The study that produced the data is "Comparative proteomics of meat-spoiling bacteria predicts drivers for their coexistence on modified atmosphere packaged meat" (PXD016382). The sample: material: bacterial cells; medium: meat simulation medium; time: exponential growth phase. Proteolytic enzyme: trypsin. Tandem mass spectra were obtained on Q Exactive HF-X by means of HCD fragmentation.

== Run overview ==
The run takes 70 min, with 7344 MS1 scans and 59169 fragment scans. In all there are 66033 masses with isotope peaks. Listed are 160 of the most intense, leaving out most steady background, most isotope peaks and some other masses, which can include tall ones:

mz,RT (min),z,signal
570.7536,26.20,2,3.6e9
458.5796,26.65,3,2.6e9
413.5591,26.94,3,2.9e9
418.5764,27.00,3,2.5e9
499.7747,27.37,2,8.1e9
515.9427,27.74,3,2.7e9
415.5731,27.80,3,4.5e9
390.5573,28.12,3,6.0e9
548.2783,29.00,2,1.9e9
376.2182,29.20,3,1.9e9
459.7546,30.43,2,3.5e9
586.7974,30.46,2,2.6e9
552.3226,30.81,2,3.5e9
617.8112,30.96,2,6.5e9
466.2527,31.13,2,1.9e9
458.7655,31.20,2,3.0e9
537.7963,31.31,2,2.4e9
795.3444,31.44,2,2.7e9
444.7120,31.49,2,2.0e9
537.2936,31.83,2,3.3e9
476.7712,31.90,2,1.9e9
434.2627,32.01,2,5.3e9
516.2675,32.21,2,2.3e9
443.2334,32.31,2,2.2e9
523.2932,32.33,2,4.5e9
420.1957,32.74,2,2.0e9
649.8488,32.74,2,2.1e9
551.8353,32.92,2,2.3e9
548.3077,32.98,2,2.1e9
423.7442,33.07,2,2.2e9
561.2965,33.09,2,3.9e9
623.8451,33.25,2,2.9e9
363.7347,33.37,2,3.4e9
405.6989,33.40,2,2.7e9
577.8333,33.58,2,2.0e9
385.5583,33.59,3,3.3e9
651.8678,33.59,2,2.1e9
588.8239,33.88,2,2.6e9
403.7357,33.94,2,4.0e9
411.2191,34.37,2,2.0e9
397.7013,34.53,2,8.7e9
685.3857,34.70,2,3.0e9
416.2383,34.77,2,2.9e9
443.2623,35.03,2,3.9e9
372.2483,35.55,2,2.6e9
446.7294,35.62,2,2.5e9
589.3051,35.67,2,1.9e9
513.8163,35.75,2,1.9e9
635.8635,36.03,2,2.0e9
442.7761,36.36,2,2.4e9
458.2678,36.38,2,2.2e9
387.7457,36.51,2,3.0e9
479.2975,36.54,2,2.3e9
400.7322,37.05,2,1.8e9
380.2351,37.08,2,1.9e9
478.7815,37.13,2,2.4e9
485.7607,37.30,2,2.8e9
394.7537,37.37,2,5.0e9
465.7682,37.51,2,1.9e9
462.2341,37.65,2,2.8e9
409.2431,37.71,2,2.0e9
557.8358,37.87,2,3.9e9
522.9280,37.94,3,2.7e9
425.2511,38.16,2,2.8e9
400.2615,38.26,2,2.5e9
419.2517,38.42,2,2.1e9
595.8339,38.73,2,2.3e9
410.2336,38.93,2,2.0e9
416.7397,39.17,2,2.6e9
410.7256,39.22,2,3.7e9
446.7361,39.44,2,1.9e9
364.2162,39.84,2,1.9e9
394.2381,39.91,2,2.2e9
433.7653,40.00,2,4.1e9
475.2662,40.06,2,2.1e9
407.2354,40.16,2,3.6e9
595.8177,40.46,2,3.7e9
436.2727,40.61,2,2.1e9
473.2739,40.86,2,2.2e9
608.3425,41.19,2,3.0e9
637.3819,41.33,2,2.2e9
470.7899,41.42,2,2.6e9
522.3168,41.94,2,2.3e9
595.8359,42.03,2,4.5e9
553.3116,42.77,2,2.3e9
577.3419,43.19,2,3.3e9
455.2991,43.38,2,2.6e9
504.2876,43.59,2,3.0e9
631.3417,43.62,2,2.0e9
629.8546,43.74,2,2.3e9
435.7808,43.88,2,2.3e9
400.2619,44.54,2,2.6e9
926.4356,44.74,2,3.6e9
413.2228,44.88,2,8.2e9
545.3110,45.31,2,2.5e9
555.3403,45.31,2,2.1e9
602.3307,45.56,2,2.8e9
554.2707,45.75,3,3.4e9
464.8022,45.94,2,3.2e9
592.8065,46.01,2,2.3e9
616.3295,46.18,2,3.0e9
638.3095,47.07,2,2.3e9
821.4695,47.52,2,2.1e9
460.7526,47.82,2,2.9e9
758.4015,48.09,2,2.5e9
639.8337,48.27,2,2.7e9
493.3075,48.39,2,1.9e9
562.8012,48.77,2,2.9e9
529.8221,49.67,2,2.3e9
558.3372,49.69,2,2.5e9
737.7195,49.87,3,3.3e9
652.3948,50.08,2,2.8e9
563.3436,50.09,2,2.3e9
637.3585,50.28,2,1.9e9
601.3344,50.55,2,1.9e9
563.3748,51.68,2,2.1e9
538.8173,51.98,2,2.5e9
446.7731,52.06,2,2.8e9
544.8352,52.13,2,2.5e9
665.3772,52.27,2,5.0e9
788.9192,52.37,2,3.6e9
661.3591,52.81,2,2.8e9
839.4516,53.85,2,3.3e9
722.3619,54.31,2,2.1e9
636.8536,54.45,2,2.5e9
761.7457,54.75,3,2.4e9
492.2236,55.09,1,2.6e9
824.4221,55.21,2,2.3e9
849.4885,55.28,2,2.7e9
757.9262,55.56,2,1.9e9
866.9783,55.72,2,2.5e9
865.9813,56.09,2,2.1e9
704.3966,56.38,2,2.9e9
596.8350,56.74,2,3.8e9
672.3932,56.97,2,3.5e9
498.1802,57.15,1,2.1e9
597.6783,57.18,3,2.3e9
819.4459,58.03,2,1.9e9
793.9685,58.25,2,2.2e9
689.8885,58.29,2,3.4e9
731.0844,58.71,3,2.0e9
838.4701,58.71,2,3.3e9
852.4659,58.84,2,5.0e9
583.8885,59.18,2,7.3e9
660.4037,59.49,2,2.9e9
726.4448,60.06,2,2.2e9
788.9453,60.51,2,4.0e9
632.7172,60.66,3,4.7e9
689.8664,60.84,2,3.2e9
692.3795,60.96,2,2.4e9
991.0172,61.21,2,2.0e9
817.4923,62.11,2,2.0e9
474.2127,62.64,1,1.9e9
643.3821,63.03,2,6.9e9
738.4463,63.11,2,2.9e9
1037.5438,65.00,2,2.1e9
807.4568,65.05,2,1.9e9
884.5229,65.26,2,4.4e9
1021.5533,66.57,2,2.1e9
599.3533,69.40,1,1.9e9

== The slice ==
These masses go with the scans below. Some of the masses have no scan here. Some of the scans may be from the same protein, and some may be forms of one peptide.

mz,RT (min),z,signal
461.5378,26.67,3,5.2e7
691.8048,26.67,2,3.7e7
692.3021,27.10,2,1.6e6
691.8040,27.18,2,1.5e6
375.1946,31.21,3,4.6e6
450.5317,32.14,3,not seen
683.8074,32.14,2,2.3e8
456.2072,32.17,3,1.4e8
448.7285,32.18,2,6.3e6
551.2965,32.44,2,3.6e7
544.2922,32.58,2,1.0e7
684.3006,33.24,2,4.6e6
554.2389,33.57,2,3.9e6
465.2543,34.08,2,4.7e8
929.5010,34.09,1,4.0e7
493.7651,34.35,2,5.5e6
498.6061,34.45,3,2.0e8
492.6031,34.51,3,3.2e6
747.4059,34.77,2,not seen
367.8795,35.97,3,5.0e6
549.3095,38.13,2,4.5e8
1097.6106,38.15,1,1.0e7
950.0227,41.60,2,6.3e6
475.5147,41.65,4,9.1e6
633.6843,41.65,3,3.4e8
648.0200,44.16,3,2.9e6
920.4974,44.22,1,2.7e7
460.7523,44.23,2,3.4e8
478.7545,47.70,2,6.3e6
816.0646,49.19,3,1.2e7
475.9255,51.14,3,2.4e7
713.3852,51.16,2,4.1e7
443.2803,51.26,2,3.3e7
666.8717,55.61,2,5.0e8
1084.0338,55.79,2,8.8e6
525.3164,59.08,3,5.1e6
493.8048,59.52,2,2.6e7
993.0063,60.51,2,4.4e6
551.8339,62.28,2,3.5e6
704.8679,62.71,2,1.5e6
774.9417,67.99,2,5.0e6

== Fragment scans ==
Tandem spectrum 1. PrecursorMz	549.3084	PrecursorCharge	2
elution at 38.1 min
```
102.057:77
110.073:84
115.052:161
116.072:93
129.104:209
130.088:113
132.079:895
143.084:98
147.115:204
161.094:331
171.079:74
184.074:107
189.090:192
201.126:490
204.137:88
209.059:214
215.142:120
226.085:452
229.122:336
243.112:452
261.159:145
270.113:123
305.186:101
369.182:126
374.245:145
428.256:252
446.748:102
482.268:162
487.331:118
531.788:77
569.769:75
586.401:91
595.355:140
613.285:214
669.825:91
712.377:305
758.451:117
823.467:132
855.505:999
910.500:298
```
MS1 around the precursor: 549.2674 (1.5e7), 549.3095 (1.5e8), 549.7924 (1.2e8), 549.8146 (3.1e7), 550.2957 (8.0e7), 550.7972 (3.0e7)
Assigned peaks: y(1) at 147.115, y(2) at 261.159, y(3) at 374.245, y(4) at 487.331, y(5) at 586.401, y(7) at 758.451, y(8) at 855.505, y(8)(2+) at 428.256, b(2) at 243.112, y(1)-18 at 129.104, y(1)-17 at 130.088, b(2)-17 at 226.085, internal PGD at 270.113, internal PGDV at 369.182, internal PGDVL at 482.268, internal PGDVLL at 595.355
Likeliest peptide: NQPGDVLLNK
Est. probability: 99%

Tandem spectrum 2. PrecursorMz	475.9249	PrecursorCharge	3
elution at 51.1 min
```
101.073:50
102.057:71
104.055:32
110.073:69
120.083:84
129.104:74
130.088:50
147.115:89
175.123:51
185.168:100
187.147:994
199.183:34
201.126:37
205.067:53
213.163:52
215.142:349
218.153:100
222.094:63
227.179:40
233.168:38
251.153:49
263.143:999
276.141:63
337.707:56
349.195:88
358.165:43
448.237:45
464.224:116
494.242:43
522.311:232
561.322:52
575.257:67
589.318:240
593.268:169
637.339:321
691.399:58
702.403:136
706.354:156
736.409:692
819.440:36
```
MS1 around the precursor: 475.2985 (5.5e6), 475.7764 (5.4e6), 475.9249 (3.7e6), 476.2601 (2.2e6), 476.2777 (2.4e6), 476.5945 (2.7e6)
Assigned peaks: y(1) at 147.115, y(2) at 218.153, y(3) at 349.195, y(4) at 464.224, y(5) at 593.268, y(6) at 706.354, y(7) at 819.440, b(4) at 494.242, y(1)-18 at 129.104, y(1)-17 at 130.088, y(2)-17 at 201.126, y(5)-18 at 575.257, b(5)-18 at 589.318, b(6)-18 at 702.403, a(1) at 102.057, internal LED at 358.165, imm(M) at 104.055, imm(H) at 110.073
Likeliest peptide: ENIHIILEDMAK
Est. probability: 99%

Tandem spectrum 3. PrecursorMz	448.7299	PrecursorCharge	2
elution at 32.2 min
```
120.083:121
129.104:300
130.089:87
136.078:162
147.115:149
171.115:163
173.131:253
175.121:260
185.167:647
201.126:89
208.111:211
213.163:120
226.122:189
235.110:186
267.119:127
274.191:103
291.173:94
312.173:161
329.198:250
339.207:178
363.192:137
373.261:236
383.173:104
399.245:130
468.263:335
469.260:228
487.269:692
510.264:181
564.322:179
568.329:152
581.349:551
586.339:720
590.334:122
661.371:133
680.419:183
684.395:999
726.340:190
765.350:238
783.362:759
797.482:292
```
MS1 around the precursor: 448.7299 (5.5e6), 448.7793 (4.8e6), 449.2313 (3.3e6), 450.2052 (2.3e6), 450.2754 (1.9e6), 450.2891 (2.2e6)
Assigned peaks: y(1) at 147.115, y(3) at 363.192, y(4) at 510.264, y(6) at 726.340, y(7) at 783.362, b(2) at 171.115, y(1)-18 at 129.104, y(1)-17 at 130.089, y(7)-18 at 765.350, imm(F) at 120.083
Likeliest peptide: IGTDFSEK
Est. probability: 99%

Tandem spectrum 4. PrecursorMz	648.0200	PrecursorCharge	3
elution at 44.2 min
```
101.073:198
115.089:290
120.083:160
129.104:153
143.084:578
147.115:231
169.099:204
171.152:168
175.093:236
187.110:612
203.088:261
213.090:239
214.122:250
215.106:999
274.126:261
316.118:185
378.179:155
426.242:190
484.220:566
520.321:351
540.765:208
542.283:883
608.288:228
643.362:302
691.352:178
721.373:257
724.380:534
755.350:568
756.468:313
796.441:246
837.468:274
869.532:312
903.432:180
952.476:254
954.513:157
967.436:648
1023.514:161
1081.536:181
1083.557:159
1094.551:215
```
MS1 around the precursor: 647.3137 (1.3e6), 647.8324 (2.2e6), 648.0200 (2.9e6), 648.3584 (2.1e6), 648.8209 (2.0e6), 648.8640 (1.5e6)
Assigned peaks: no ion series assigned
Likeliest peptide: not identified

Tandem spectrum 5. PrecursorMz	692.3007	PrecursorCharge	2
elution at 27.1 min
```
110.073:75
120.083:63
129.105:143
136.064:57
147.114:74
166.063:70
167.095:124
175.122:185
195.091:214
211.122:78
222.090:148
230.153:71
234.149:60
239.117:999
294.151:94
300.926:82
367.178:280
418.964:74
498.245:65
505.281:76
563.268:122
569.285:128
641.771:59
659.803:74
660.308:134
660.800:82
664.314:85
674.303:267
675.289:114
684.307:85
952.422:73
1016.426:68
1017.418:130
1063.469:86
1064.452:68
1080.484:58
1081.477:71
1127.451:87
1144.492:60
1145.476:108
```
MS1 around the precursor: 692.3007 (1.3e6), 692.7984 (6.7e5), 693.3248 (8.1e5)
Assigned peaks: y(1) at 147.114, y(2) at 294.151, y(4) at 498.245, y(5) at 569.285, y(6) at 684.307, y(9) at 1017.418, y(10) at 1145.476, y(11)(2+) at 641.771, b(2) at 239.117, b(3) at 367.178, y(1)-18 at 129.105, y(2)-64 at 230.153, y(5)-64 at 505.281, y(10)-64 at 1081.477, a(2) at 211.122, imm(H) at 110.073, imm(F) at 120.083
Likeliest peptide: THQSMDN[Deamidated]AGFM[Oxidation]K
Est. probability: 98%

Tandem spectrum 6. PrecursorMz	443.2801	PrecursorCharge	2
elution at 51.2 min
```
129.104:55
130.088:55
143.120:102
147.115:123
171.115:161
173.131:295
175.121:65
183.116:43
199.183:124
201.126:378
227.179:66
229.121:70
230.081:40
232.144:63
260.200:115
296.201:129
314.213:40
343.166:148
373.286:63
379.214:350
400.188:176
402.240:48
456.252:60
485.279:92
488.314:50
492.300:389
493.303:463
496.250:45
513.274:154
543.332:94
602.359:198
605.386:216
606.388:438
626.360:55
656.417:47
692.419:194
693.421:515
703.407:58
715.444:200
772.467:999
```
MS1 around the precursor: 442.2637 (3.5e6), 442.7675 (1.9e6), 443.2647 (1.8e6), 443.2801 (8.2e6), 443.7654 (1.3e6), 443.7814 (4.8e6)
Assigned peaks: y(1) at 147.115, y(2) at 260.200, y(3) at 373.286, y(4) at 488.314, y(5) at 602.359, y(6) at 715.444, y(7) at 772.467, b(2) at 171.115, b(5) at 513.274, b(6) at 626.360, y(1)-18 at 129.104, y(1)-17 at 130.088, b(5)-17 at 496.250, a(2) at 143.120, a(5) at 485.279, internal IND at 343.166, internal GIND at 400.188, internal INDI at 456.252
Likeliest peptide: IGINDIIK
Est. probability: 99%

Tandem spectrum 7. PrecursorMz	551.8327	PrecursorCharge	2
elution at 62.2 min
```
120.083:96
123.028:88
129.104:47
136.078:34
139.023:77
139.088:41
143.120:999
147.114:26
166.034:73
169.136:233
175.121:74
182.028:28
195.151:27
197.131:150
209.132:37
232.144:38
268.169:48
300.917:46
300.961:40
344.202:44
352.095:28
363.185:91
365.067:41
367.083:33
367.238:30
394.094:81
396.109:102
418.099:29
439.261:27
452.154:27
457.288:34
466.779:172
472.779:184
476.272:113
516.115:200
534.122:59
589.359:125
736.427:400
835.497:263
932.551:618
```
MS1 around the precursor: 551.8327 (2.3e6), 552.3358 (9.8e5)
Assigned peaks: y(1) at 175.121, y(3) at 363.185, y(4) at 476.272, y(5) at 589.359, y(6) at 736.427, y(7) at 835.497, y(8) at 932.551, y(8)(2+) at 466.779, b(2) at 268.169, b(3) at 367.238, a(1) at 143.120, internal PV-28 at 169.136, internal PV at 197.131, internal PVF at 344.202, internal PVFL at 457.288, imm(F) at 120.083
Likeliest peptide: [Carbamidomethyl]-LPVFLLGMR
Est. probability: 85%
Could also be: none of these [15%]

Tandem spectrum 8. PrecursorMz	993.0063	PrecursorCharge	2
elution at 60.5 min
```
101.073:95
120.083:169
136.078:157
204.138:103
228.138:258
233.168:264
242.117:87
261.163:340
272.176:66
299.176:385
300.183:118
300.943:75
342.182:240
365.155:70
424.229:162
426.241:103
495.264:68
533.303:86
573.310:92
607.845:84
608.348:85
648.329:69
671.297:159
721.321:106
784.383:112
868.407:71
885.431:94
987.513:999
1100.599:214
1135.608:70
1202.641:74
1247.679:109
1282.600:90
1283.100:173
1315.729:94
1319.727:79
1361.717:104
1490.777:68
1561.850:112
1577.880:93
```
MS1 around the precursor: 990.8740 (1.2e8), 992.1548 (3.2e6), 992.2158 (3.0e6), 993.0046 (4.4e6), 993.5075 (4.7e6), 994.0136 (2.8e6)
Assigned peaks: y(2) at 204.138, y(5) at 533.303, y(6) at 648.329, y(9) at 987.513, y(10) at 1100.599, y(11) at 1247.679, y(12) at 1361.717, b(2) at 261.163, b(3) at 424.229, b(4) at 495.264, b(7) at 885.431, b(7)-17 at 868.407, a(2) at 233.168, internal PIEDTD at 671.297, imm(F) at 120.083, imm(Y) at 136.078
Likeliest peptide: FLYAENFIPIEDTDIGK
Est. probability: 90%

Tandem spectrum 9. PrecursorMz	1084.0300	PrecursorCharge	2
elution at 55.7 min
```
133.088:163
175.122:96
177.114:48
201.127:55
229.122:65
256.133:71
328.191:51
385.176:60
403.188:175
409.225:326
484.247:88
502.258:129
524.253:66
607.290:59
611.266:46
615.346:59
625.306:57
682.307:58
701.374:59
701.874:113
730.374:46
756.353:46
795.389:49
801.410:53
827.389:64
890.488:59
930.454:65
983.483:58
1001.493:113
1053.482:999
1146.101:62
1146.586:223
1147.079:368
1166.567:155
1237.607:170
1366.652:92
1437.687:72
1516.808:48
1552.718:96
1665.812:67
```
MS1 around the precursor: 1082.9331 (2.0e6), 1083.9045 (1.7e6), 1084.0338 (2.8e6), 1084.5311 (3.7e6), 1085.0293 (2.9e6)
Assigned peaks: y(1) at 175.122, y(3) at 409.225, y(4) at 524.253, y(5) at 625.306, y(6) at 756.353, y(7) at 827.389, y(9) at 1053.482, y(10) at 1166.567, y(11) at 1237.607, y(12) at 1366.652, y(13) at 1437.687, y(14) at 1552.718, y(15) at 1665.812, b(4) at 403.188, b(5) at 502.258, b(6) at 615.346, b(7) at 730.374, b(8) at 801.410, b(9) at 930.454, b(10) at 1001.493, y(5)-18 at 607.290, b(3)-18 at 256.133, b(4)-18 at 385.176, b(5)-18 at 484.247, b(10)-18 at 983.483, internal VE-28 at 201.127, internal VE at 229.122, internal VEV at 328.191
Likeliest peptide: SSVEVLDAEAIPEAMTN[Deamidated]AYR
Est. probability: 99%

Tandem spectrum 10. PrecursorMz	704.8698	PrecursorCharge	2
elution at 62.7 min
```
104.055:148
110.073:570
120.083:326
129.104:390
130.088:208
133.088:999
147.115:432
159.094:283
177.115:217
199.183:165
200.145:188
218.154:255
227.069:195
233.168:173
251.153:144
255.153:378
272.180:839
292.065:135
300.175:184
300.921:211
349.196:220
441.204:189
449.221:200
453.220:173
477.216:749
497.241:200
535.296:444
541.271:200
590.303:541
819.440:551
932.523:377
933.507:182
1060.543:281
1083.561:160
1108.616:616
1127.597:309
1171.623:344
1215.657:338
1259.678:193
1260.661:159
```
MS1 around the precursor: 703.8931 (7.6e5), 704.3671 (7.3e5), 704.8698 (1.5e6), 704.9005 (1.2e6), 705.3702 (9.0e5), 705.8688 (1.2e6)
Against scan 2, the neutral mass is about 17.03 Da lighter. Shared peaks include scan 2's y(1), y(2), y(3) and y(7). Shifted by that mass: that scan's b(4) to 477.216.
Assigned peaks: y(1) at 147.115, y(2) at 218.154, y(3) at 349.196, y(7) at 819.440, y(8) at 932.523, y(9)(2+) at 535.296, b(2) at 227.069, b(4) at 477.216, b(5) at 590.303, b(9) at 1060.543, y(1)-18 at 129.104, y(1)-17 at 130.088, a(4) at 449.221, imm(M) at 104.055, imm(H) at 110.073
Likeliest peptide: EN[Ammonia-loss]IHIILEDMAK
Est. probability: 70%
Could also be: none of these [30%]

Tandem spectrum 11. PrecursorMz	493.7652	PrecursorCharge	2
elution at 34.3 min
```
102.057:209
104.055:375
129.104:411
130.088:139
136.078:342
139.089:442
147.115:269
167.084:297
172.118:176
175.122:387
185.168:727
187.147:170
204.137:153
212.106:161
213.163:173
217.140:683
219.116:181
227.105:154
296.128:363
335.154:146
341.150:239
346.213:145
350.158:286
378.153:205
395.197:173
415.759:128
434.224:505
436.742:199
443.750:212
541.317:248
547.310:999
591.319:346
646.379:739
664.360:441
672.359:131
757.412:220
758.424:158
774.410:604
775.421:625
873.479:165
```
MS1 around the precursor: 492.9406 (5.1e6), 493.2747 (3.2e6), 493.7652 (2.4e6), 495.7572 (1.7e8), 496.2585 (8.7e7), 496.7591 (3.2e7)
Assigned peaks: y(1) at 175.122, y(2) at 335.154, y(3) at 434.224, y(4) at 547.310, y(5) at 646.379, y(6) at 775.421, y(7)(2+) at 436.742, b(2) at 212.106, b(3) at 341.150, y(6)-18 at 757.412, imm(E) at 102.057
Likeliest peptide: [Carbamidomethyl]-GPEVIVC[Carbamidomethyl]R
Est. probability: 80%
Could also be: none of these [20%]

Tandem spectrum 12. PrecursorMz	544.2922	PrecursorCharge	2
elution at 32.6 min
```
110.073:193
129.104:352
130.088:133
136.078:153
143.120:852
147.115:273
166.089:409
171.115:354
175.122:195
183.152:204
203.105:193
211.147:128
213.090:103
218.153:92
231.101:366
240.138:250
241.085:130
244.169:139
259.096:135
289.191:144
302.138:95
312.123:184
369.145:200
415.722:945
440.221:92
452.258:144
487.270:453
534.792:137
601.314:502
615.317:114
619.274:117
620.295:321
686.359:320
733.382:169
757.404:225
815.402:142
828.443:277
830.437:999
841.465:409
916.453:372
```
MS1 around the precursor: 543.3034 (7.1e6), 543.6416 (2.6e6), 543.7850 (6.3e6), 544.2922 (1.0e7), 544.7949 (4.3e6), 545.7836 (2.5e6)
Assigned peaks: y(1) at 147.115, y(5) at 620.295, y(6) at 733.382, y(7) at 830.437, y(7)(2+) at 415.722, y(1)-18 at 129.104, y(1)-17 at 130.088, y(5)-17(2+) at 302.138, b(3)-18 at 240.138
Likeliest peptide: GSIPLSQEEK
Est. probability: 90%
Looks chimeric with: AVTEAYYAAK, charge 2, m/z 543.78; its peaks: b(2) at 171.115, y(2) at 218.153, y(3) at 289.191, y(4) at 452.258, y(6) at 686.359, y(7) at 815.402, y(8) at 916.453

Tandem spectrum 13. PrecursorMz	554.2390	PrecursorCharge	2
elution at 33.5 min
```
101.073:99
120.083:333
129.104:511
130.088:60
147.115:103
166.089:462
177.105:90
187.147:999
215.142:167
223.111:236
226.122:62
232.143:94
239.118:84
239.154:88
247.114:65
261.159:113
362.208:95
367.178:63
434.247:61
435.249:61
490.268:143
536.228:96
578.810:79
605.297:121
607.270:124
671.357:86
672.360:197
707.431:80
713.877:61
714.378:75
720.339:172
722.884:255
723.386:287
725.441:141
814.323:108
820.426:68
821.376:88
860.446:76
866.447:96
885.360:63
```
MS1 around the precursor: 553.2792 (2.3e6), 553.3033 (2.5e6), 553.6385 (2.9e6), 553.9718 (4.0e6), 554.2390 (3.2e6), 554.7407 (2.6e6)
Assigned peaks: y(1) at 166.089, y(2) at 223.111, b(2) at 239.118, b(3) at 367.178, b(7) at 814.323, b(8) at 885.360, imm(Q) at 101.073, imm(F) at 120.083
Likeliest peptide: THQSMDNAGF
Est. probability: 99%

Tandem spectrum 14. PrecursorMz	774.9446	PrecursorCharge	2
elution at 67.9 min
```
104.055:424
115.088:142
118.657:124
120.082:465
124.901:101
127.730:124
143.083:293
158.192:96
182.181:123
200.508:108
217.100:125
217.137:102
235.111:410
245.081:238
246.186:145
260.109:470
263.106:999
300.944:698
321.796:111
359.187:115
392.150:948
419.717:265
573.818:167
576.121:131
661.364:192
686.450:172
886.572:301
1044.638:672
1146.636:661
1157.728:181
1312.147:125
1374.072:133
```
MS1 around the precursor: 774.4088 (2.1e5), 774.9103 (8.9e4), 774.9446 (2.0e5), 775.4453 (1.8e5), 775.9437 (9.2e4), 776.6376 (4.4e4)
Assigned peaks: y(2) at 246.186, y(6) at 686.450, y(8) at 886.572, y(10) at 1044.638, y(11) at 1157.728, b(2) at 263.106, b(3) at 392.150, a(2) at 235.111, internal DE at 245.081, imm(F) at 120.082
Likeliest peptide: FDELGTSLVDLLVK
Est. probability: 90%

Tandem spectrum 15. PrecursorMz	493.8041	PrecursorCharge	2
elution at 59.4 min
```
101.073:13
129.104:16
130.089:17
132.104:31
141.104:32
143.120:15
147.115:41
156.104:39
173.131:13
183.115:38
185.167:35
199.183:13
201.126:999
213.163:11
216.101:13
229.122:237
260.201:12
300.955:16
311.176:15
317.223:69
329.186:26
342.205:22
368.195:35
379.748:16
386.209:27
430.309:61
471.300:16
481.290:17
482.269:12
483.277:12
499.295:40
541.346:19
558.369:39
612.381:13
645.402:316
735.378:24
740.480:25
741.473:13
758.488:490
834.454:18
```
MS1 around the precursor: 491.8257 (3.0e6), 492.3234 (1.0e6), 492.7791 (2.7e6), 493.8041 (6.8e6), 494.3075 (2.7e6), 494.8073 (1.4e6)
Assigned peaks: no ion series assigned
Likeliest peptide: not identified

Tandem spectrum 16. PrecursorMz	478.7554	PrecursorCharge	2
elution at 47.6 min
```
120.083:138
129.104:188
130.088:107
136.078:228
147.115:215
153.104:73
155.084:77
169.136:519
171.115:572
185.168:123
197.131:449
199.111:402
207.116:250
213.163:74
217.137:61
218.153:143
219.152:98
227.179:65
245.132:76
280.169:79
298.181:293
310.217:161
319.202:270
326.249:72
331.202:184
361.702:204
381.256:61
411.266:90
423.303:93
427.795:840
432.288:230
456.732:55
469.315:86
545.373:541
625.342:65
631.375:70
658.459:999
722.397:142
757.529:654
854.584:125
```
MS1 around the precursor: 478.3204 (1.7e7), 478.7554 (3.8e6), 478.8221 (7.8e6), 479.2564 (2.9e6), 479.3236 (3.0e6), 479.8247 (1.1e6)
Assigned peaks: y(1) at 147.115, y(3) at 331.202, y(5) at 625.342, y(6) at 722.397, y(6)(2+) at 361.702, y(1)-18 at 129.104, y(1)-17 at 130.088, a(2) at 207.116, imm(F) at 120.083, imm(Y) at 136.078
Likeliest peptide: AYPFFPSK
Est. probability: 80%
Could also be: none of these [20%]
Looks chimeric with: TPVILLTAK, charge 2, m/z 478.32; its peaks: b(2) at 199.111, y(2) at 218.153, b(3) at 298.181, y(3) at 319.202, b(4) at 411.266, y(4) at 432.288, y(5) at 545.373, y(6) at 658.459, y(7) at 757.529, y(8) at 854.584

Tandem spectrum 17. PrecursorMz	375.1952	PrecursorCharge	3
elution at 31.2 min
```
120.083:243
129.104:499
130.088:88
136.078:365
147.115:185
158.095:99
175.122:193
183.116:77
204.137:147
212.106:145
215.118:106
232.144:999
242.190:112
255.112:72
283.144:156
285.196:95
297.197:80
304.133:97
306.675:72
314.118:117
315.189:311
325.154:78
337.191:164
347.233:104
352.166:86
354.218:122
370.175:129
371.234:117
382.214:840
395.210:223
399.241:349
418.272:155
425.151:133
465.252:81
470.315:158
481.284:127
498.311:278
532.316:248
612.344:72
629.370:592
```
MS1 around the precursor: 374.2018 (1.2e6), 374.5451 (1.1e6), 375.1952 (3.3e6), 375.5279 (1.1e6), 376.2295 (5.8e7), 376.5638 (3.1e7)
Assigned peaks: y(1) at 175.122, y(2) at 232.144, y(3) at 395.210, b(2) at 242.190, b(3) at 371.234, y(1)-17 at 158.095, y(2)-17 at 215.118, imm(F) at 120.083, imm(Y) at 136.078
Likeliest peptide: KLEN[Ammonia-loss]NFYGR
Est. probability: 35%
Could also be: KLENN[Ammonia-loss]FYGR [35%]; none of these [30%]
Too few site-determining ions to place the modification firmly.

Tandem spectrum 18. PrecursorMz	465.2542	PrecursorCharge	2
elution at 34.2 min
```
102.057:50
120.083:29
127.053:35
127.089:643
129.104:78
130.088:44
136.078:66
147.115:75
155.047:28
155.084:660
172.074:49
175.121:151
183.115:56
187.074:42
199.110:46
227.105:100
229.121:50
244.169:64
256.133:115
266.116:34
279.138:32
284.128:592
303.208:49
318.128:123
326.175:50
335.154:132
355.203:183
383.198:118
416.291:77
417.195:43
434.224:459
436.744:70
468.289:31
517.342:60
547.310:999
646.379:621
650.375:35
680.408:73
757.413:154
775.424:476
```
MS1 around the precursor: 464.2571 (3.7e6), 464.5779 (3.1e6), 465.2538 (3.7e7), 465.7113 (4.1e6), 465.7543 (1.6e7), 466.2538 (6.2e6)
Assigned peaks: y(1) at 175.121, y(2) at 335.154, y(3) at 434.224, y(4) at 547.310, y(5) at 646.379, y(6) at 775.424, y(7)(2+) at 436.744, b(2) at 155.084, b(3) at 284.128, b(4) at 383.198, y(2)-17 at 318.128, y(3)-17 at 417.195, y(6)-18 at 757.413, b(3)-18 at 266.116, a(2) at 127.089, a(3) at 256.133, a(4) at 355.203, internal PE-28 at 199.110, internal PE at 227.105, internal EV at 229.121, internal PEV at 326.175, imm(E) at 102.057
Likeliest peptide: GPEVIVC[Carbamidomethyl]R
Est. probability: 99%

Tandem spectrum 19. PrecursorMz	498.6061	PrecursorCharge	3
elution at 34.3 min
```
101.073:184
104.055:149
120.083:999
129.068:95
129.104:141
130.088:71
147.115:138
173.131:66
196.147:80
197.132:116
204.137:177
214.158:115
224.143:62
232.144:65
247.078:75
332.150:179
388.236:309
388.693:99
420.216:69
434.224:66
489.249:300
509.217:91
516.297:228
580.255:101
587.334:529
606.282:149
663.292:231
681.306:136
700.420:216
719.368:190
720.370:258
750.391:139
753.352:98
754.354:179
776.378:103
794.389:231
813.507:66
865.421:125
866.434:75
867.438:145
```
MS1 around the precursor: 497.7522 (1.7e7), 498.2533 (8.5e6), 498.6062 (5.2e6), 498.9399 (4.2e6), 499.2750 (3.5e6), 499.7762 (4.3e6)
Assigned peaks: y(2) at 232.144, y(4) at 388.236, y(5) at 516.297, y(6) at 587.334, y(7) at 700.420, y(8) at 813.507, b(4) at 509.217, b(5) at 580.255, b(6) at 681.306, b(7) at 794.389, b(6)-18 at 663.292, b(6)-18(2+) at 332.150, b(7)-18 at 776.378, b(7)-18(2+) at 388.693, imm(Q) at 101.073
Likeliest peptide: HEQNATLIAQGVGR
Est. probability: 99%
Looks chimeric with: QLFGESEGK, charge 2, m/z 497.75; its peaks: y(1) at 147.115, y(2) at 204.137, y(4) at 420.216, y(6) at 606.282, y(7) at 753.352, y(8) at 866.434

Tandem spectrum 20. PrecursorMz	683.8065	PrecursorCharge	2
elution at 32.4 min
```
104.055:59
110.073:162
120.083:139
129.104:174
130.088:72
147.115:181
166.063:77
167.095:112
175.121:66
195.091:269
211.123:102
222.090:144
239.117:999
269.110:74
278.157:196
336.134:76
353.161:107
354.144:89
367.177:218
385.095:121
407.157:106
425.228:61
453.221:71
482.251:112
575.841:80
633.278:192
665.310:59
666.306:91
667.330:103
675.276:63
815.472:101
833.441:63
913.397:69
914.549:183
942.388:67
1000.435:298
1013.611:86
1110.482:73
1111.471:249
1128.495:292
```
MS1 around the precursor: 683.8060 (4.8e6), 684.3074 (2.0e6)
Relative to scan 13, this peptide measures about 259.13 Da heavier. The peaks in common include that scan's b(2) and b(3). Moved by the same mass: scan 13's y(1) to 425.228 (y(3) here), y(2) to 482.251 (y(4) here).
Assigned peaks: y(1) at 147.115, y(2) at 278.157, y(3) at 425.228, y(4) at 482.251, y(6) at 667.330, y(8) at 913.397, y(9) at 1000.435, y(10) at 1128.495, y(11)(2+) at 633.278, b(2) at 239.117, b(3) at 367.177, b(9) at 942.388, y(1)-18 at 129.104, y(1)-17 at 130.088, y(10)-18 at 1110.482, y(10)-17 at 1111.471, a(2) at 211.123, internal HQS at 353.161, imm(M) at 104.055, imm(H) at 110.073, imm(F) at 120.083
Likeliest peptide: THQSMDNAGFMK
Est. probability: 99%

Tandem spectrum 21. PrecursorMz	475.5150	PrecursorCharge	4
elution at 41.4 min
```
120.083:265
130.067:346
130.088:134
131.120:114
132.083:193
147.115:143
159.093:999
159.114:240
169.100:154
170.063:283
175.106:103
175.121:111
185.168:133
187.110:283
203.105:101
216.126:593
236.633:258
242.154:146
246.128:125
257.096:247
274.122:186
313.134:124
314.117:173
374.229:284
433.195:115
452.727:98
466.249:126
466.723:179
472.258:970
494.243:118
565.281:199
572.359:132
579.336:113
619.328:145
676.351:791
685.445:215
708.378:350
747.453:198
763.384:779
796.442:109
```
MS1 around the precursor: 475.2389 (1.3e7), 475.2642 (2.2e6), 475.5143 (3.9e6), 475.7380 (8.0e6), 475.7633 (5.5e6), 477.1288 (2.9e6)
Assigned peaks: y(1) at 147.115, y(8) at 796.442, b(5) at 494.243, b(6) at 565.281, y(1)-17 at 130.088, a(2) at 187.110
Likeliest peptide: DVHAAAIPAVSAPHLGSASK
Est. probability: 60%
Could also be: none of these [40%]

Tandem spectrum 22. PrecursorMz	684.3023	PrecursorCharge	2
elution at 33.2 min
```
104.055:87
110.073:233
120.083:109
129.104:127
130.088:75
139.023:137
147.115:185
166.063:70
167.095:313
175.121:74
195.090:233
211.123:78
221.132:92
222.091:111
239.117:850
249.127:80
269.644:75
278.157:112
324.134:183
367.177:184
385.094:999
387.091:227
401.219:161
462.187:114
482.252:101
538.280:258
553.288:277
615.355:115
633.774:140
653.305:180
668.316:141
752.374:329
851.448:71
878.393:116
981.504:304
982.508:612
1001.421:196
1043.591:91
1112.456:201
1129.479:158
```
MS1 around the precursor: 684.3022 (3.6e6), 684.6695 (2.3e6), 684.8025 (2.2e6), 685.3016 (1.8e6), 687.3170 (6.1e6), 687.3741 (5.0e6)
Compared with scan 20, this peptide measures about 0.99 Da heavier. Shared peaks include that scan's b(2), b(3), y(1), y(2) and y(4). Shifted by that mass, divided by the ion's charge: that scan's y(6) to 668.316, y(9) to 1001.421, y(10) to 1129.479, y(11)(2+) to 633.774.
Assigned peaks: y(1) at 147.115, y(2) at 278.157, y(4) at 482.252, y(5) at 553.288, y(6) at 668.316, y(9) at 1001.421, y(10) at 1129.479, y(11)(2+) at 633.774, b(2) at 239.117, b(3) at 367.177, y(1)-18 at 129.104, y(1)-17 at 130.088, y(10)-17 at 1112.456, a(2) at 211.123, imm(M) at 104.055, imm(H) at 110.073, imm(F) at 120.083
Likeliest peptide: THQSMDN[Deamidated]AGFMK
Est. probability: 99%

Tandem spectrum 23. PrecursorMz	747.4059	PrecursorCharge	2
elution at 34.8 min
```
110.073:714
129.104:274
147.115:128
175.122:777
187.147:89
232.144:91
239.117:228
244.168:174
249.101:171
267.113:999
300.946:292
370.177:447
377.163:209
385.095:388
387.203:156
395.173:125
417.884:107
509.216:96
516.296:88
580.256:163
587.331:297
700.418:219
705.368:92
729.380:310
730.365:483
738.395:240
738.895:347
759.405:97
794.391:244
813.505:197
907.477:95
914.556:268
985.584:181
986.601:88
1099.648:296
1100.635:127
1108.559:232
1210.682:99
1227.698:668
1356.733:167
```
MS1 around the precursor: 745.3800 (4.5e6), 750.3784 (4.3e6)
The same neutral mass as scan 19, in a different charge state and at about the same time. Recurring here: that scan's b(4), b(5), b(7), y(2), y(5), y(6), y(7) and y(8).
Assigned peaks: y(1) at 175.122, y(2) at 232.144, y(5) at 516.296, y(6) at 587.331, y(7) at 700.418, y(8) at 813.505, y(9) at 914.556, y(11) at 1099.648, y(12) at 1227.698, y(13) at 1356.733, b(2) at 267.113, b(3) at 395.173, b(4) at 509.216, b(5) at 580.256, b(7) at 794.391, b(8) at 907.477, y(12)-17 at 1210.682, b(2)-18 at 249.101, b(3)-18 at 377.163, a(2) at 239.117, p-18(2+) at 738.395, p-17(2+) at 738.895, imm(H) at 110.073
Likeliest peptide: HEQNATLIAQGVGR
Est. probability: 99%

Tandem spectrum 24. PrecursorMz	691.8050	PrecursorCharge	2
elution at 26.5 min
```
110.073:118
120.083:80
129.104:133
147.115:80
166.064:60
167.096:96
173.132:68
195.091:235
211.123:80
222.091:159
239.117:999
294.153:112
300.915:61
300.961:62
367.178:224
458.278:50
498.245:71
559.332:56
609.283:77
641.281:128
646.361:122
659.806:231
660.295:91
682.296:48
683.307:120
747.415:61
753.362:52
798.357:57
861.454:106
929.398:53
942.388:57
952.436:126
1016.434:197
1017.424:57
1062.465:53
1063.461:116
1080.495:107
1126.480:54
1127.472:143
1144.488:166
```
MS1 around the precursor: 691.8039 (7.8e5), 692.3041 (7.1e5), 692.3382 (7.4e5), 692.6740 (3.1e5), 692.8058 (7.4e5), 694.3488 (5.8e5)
Against scan 5, this peptide measures about 0.99 Da lighter. Recurring here: scan 5's b(2), b(3), y(1), y(2) and y(4). Moved by the same mass, divided by the ion's charge: scan 5's y(9) to 1016.434, y(10) to 1144.488, y(11)(2+) to 641.281.
Assigned peaks: y(1) at 147.115, y(2) at 294.153, y(4) at 498.245, y(7) at 798.357, y(8) at 929.398, y(9) at 1016.434, y(10) at 1144.488, y(11)(2+) at 641.281, b(2) at 239.117, b(3) at 367.178, b(9) at 942.388, y(1)-18 at 129.104, y(9)-64 at 952.436, y(10)-64 at 1080.495, y(10)-18 at 1126.480, y(10)-17 at 1127.472, y(11)-64(2+) at 609.283, a(2) at 211.123, p-64(2+) at 659.806, imm(H) at 110.073, imm(F) at 120.083
Likeliest peptide: THQSMDNAGFM[Oxidation]K
Est. probability: 99%

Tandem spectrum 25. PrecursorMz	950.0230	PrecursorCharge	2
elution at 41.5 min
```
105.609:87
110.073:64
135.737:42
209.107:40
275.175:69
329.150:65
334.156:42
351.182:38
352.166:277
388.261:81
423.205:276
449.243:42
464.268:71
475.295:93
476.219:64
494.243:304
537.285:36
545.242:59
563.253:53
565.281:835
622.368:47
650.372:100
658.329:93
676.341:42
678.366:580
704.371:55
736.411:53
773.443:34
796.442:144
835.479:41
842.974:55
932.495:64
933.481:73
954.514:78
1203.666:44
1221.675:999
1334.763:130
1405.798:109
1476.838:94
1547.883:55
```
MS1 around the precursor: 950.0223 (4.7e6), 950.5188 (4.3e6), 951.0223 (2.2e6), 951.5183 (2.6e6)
Assigned peaks: y(5) at 449.243, y(8) at 796.442, y(10) at 954.514, y(13) at 1221.675, y(14) at 1334.763, y(15) at 1405.798, y(16) at 1476.838, y(17) at 1547.883, y(18)(2+) at 842.974, b(3) at 352.166, b(4) at 423.205, b(5) at 494.243, b(6) at 565.281, b(7) at 678.366, y(13)-18 at 1203.666, b(3)-18 at 334.156, b(10)-18(2+) at 464.268, a(6) at 537.285, a(7) at 650.372, internal HA at 209.107, internal HAAA at 351.182, imm(H) at 110.073
Likeliest peptide: DVHAAAIPAVSAPHLGSASK
Est. probability: 90%

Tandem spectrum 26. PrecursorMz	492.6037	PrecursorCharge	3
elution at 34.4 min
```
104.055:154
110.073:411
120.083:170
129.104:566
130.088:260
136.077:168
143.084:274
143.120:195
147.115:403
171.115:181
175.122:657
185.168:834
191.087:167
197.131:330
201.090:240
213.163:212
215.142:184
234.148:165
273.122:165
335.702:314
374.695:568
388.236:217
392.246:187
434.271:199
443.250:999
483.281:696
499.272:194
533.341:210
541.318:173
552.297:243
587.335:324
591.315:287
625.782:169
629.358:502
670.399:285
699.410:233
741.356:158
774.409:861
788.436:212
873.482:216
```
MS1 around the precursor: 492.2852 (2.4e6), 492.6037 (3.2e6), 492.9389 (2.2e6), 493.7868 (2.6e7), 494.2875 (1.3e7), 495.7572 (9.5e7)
Assigned peaks: no ion series assigned
Likeliest peptide: none found

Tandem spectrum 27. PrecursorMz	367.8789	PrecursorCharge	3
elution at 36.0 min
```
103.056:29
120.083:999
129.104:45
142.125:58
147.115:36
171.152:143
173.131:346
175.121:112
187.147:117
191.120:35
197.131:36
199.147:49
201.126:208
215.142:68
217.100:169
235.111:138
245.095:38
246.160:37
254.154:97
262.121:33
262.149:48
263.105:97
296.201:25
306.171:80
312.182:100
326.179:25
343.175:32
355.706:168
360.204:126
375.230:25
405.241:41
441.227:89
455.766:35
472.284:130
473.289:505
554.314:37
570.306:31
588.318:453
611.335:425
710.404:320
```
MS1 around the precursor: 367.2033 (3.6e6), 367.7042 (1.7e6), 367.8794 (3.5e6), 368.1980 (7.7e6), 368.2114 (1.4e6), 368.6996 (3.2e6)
Assigned peaks: y(1) at 147.115, y(4) at 554.314, y(5) at 710.404, y(5)(2+) at 355.706
Likeliest peptide: LNYRNHRK isolated at M+1
Est. probability: 25%
Could also be: none of these [75%]

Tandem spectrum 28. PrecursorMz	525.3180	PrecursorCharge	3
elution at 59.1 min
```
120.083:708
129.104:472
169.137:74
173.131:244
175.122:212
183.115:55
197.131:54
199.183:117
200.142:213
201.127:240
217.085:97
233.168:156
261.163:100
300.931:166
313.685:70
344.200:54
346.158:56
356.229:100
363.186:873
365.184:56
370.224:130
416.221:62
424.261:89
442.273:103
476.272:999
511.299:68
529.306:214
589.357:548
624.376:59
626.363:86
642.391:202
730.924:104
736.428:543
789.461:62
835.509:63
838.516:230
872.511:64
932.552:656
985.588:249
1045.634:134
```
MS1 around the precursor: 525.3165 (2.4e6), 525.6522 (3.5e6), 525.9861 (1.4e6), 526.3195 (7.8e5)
Relative to scan 7, this peptide measures about 471.28 Da heavier. Shared peaks include scan 7's y(1), y(3), y(4), y(5), y(6) and y(8). Moved by the same mass: that scan's b(3) to 838.516 (b(8) here).
Assigned peaks: y(1) at 175.122, y(3) at 363.186, y(4) at 476.272, y(5) at 589.357, y(6) at 736.428, y(8) at 932.552, y(9) at 1045.634, y(13)(2+) at 730.924, b(2) at 201.127, b(5) at 529.306, b(6) at 642.391, b(7)(2+) at 370.224, b(8) at 838.516, b(9) at 985.588, y(3)-17 at 346.158, b(2)-18 at 183.115, b(5)-18 at 511.299, b(6)-18 at 624.376, a(2) at 173.131, internal PV-28 at 169.137, internal PV at 197.131, internal AK at 200.142, internal SE at 217.085, internal FL-28 at 233.168, internal FL at 261.163, internal PVF at 344.200, internal SEAK at 416.221, internal EAKL at 442.273, imm(F) at 120.083
Likeliest peptide: LSEAKLPVFLLGMR
Est. probability: 99%

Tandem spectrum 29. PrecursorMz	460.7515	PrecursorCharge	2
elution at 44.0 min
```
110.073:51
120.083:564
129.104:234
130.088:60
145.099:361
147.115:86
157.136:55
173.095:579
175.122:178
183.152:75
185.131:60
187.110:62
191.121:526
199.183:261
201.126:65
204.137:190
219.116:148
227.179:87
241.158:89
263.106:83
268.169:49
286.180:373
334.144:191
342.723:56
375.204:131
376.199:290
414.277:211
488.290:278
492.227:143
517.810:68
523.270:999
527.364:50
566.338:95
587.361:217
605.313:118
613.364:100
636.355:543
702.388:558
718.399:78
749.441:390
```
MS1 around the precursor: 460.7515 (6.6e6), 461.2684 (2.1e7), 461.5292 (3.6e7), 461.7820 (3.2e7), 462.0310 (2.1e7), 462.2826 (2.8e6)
Assigned peaks: y(1) at 175.122, y(3) at 375.204, y(4) at 488.290, y(5) at 587.361, y(6) at 702.388, b(2) at 219.116, b(3) at 334.144, a(2) at 191.121, imm(F) at 120.083
Likeliest peptide: AFDVLAER
Est. probability: 99%

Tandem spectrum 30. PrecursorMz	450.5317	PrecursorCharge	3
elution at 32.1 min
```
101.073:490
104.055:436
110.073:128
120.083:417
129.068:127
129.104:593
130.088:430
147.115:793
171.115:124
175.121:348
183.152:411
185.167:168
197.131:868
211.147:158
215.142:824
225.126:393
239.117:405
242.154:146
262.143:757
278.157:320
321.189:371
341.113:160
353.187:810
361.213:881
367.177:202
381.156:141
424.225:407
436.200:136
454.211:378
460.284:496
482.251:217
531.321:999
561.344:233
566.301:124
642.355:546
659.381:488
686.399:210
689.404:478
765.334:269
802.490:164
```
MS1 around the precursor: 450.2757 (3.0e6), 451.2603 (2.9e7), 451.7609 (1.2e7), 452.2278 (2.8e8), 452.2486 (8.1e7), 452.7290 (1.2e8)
Against scan 20, this peptide measures about 17.03 Da lighter. Shared peaks include that scan's b(2), b(3), y(1), y(2) and y(4).
Assigned peaks: y(1) at 147.115, y(2) at 278.157, y(4) at 482.251, y(7) at 765.334, b(2) at 239.117, b(3) at 367.177, b(4) at 454.211, y(1)-18 at 129.104, y(1)-17 at 130.088, b(4)-18 at 436.200, internal DN[Ammonia-loss]AG at 341.113, imm(Q) at 101.073, imm(M) at 104.055, imm(H) at 110.073, imm(F) at 120.083
Likeliest peptide: THQSMDN[Ammonia-loss]AGFMK
Est. probability: 70%
Could also be: none of these [30%]

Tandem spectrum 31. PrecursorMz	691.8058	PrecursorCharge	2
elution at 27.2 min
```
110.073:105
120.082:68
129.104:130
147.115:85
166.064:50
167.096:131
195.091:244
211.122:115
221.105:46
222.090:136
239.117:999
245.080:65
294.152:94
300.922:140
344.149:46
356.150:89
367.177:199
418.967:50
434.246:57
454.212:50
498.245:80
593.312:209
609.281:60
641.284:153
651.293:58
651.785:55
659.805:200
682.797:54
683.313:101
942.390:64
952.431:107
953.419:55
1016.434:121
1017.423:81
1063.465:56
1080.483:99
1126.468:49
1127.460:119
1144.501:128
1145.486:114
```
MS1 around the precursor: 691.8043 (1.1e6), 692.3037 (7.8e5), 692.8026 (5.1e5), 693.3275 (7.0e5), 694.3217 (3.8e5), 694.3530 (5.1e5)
The same precursor as scan 24. Recurring here: scan 24's b(3), b(9), y(1), y(2), y(4), y(9), y(10) and y(11)(2+).
Assigned peaks: y(1) at 147.115, y(2) at 294.152, y(4) at 498.245, y(9) at 1016.434, y(10) at 1144.501, y(11)(2+) at 641.284, b(2) at 239.117, b(3) at 367.177, b(4) at 454.212, b(9) at 942.390, y(1)-18 at 129.104, y(4)-64 at 434.246, y(9)-64 at 952.431, y(10)-18 at 1126.468, y(10)-17 at 1127.460, y(11)-64(2+) at 609.281, b(2)-18 at 221.105, a(2) at 211.122, p-64(2+) at 659.805, p-18(2+) at 682.797, imm(H) at 110.073, imm(F) at 120.082
Likeliest peptide: THQSMDNAGFM[Oxidation]K
Est. probability: 99%

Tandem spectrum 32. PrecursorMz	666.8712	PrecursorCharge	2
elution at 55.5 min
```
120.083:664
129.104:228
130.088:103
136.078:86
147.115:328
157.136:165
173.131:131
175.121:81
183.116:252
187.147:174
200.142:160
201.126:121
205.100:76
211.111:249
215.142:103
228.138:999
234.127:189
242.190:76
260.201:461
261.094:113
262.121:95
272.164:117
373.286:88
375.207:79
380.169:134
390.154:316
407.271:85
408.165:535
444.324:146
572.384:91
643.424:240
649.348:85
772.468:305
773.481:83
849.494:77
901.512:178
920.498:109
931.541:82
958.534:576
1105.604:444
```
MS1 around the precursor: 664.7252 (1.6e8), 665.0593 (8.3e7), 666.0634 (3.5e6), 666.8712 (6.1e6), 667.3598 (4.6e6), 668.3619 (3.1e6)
Assigned peaks: y(1) at 147.115, y(2) at 260.201, y(3) at 373.286, y(4) at 444.324, y(5) at 572.384, y(6) at 643.424, y(7) at 772.468, y(8) at 901.512, y(9) at 958.534, y(10) at 1105.604, b(2) at 228.138, b(3) at 375.207, y(1)-18 at 129.104, y(1)-17 at 130.088, y(2)-18 at 242.190, b(2)-17 at 211.111, a(2) at 200.142, internal FG at 205.100, internal NF-28 at 234.127, internal NF at 262.121, imm(F) at 120.083
Likeliest peptide: LNFGEEAQAILK
Est. probability: 99%

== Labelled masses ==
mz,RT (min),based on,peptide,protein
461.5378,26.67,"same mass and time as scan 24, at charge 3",THQSMDNAGFM[Oxidation]K,Acetolactate synthase AlsS (A0A1D2LI52)
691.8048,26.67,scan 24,THQSMDNAGFM[Oxidation]K,Acetolactate synthase AlsS (A0A1D2LI52)
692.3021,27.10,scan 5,THQSMDN[Deamidated]AGFM[Oxidation]K,Acetolactate synthase AlsS (A0A1D2LI52)
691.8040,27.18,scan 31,THQSMDNAGFM[Oxidation]K,Acetolactate synthase AlsS (A0A1D2LI52)
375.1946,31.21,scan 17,KLEN[Ammonia-loss]NFYGR (only a guess),"Acetolactate synthase AlsS (A0A1D2LI52), if the peptide is right"
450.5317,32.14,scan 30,THQSMDN[Ammonia-loss]AGFMK (uncertain),"Acetolactate synthase AlsS (A0A1D2LI52), if the peptide is right"
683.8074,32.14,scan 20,THQSMDNAGFMK,Acetolactate synthase AlsS (A0A1D2LI52)
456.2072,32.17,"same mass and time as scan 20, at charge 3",THQSMDNAGFMK,Acetolactate synthase AlsS (A0A1D2LI52)
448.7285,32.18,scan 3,IGTDFSEK,Mga helix-turn-helix domain-containing protein (A0A1D2LGC1)
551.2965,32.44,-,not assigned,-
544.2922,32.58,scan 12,GSIPLSQEEK,Mga helix-turn-helix domain-containing protein (A0A1D2LGC1)
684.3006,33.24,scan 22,THQSMDN[Deamidated]AGFMK,Acetolactate synthase AlsS (A0A1D2LI52)
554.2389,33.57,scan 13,THQSMDNAGF,Acetolactate synthase AlsS (A0A1D2LI52)
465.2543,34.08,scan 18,GPEVIVC[Carbamidomethyl]R,Acetolactate synthase AlsS (A0A1D2LI52)
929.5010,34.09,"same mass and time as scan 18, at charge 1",GPEVIVC[Carbamidomethyl]R,Acetolactate synthase AlsS (A0A1D2LI52)
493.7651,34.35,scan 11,[Carbamidomethyl]-GPEVIVC[Carbamidomethyl]R (uncertain),"Acetolactate synthase AlsS (A0A1D2LI52), if the peptide is right"
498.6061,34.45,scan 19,HEQNATLIAQGVGR,Acetolactate synthase AlsS (A0A1D2LI52)
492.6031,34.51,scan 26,not assigned,-
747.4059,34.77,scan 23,HEQNATLIAQGVGR,Acetolactate synthase AlsS (A0A1D2LI52)
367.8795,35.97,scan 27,LNYRNHRK isolated at M+1 (only a guess),"clsA, if the peptide is right"
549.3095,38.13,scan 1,NQPGDVLLNK,Acetolactate synthase AlsS (A0A1D2LI52)
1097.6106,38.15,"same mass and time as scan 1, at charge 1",NQPGDVLLNK,Acetolactate synthase AlsS (A0A1D2LI52)
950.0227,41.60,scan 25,DVHAAAIPAVSAPHLGSASK,Acetolactate synthase AlsS (A0A1D2LI52)
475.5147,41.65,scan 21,DVHAAAIPAVSAPHLGSASK (uncertain),"Acetolactate synthase AlsS (A0A1D2LI52), if the peptide is right"
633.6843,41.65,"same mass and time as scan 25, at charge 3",DVHAAAIPAVSAPHLGSASK,Acetolactate synthase AlsS (A0A1D2LI52)
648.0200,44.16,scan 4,not assigned,-
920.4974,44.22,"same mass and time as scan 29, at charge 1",AFDVLAER,Acetolactate synthase AlsS (A0A1D2LI52)
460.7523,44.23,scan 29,AFDVLAER,Acetolactate synthase AlsS (A0A1D2LI52)
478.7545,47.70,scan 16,AYPFFPSK (uncertain),"clsA, if the peptide is right"
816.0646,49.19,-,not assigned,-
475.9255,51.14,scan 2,ENIHIILEDMAK,ywhB
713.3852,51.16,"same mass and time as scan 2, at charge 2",ENIHIILEDMAK,ywhB
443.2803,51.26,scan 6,IGINDIIK,clsA
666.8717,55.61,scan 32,LNFGEEAQAILK,Acetolactate synthase AlsS (A0A1D2LI52)
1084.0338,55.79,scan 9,SSVEVLDAEAIPEAMTN[Deamidated]AYR,Acetolactate synthase AlsS (A0A1D2LI52)
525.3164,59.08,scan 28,LSEAKLPVFLLGMR,Acetolactate synthase AlsS (A0A1D2LI52)
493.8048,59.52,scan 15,not assigned,-
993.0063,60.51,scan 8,FLYAENFIPIEDTDIGK,Mga helix-turn-helix domain-containing protein (A0A1D2LGC1)
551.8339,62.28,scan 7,[Carbamidomethyl]-LPVFLLGMR,Acetolactate synthase AlsS (A0A1D2LI52)
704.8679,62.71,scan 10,EN[Ammonia-loss]IHIILEDMAK (uncertain),"ywhB, if the peptide is right"
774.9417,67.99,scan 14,FDELGTSLVDLLVK,clsA

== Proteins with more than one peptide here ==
- Scans 1, 5, 7, 9, 13, 18, 19, 20, 22, 23, 24, 25, 28, 29, 31 and 32: 11 peptides of Acetolactate synthase AlsS (CNY62_11360, A0A1D2LI52). These scans cover residues 41-70, 119-130, 135-154, 177-196, 206-219, 267-276 and 341-352 of its 562 residues. Scans 11, 17, 21 and 30 may belong here too.
- Scans 3, 8 and 12: 3 peptides of Mga helix-turn-helix domain-containing protein (CNY62_07355, A0A1D2LGC1). These scans cover residues 192-201, 258-274 and 283-290 of its 478 residues.
- Scans 6 and 14: 2 peptides of Cardiolipin synthase (clsA, A0A2X0S7H1). These scans cover residues 75-82 and 157-170 of its 488 residues. Scans 16 and 27 may belong here too.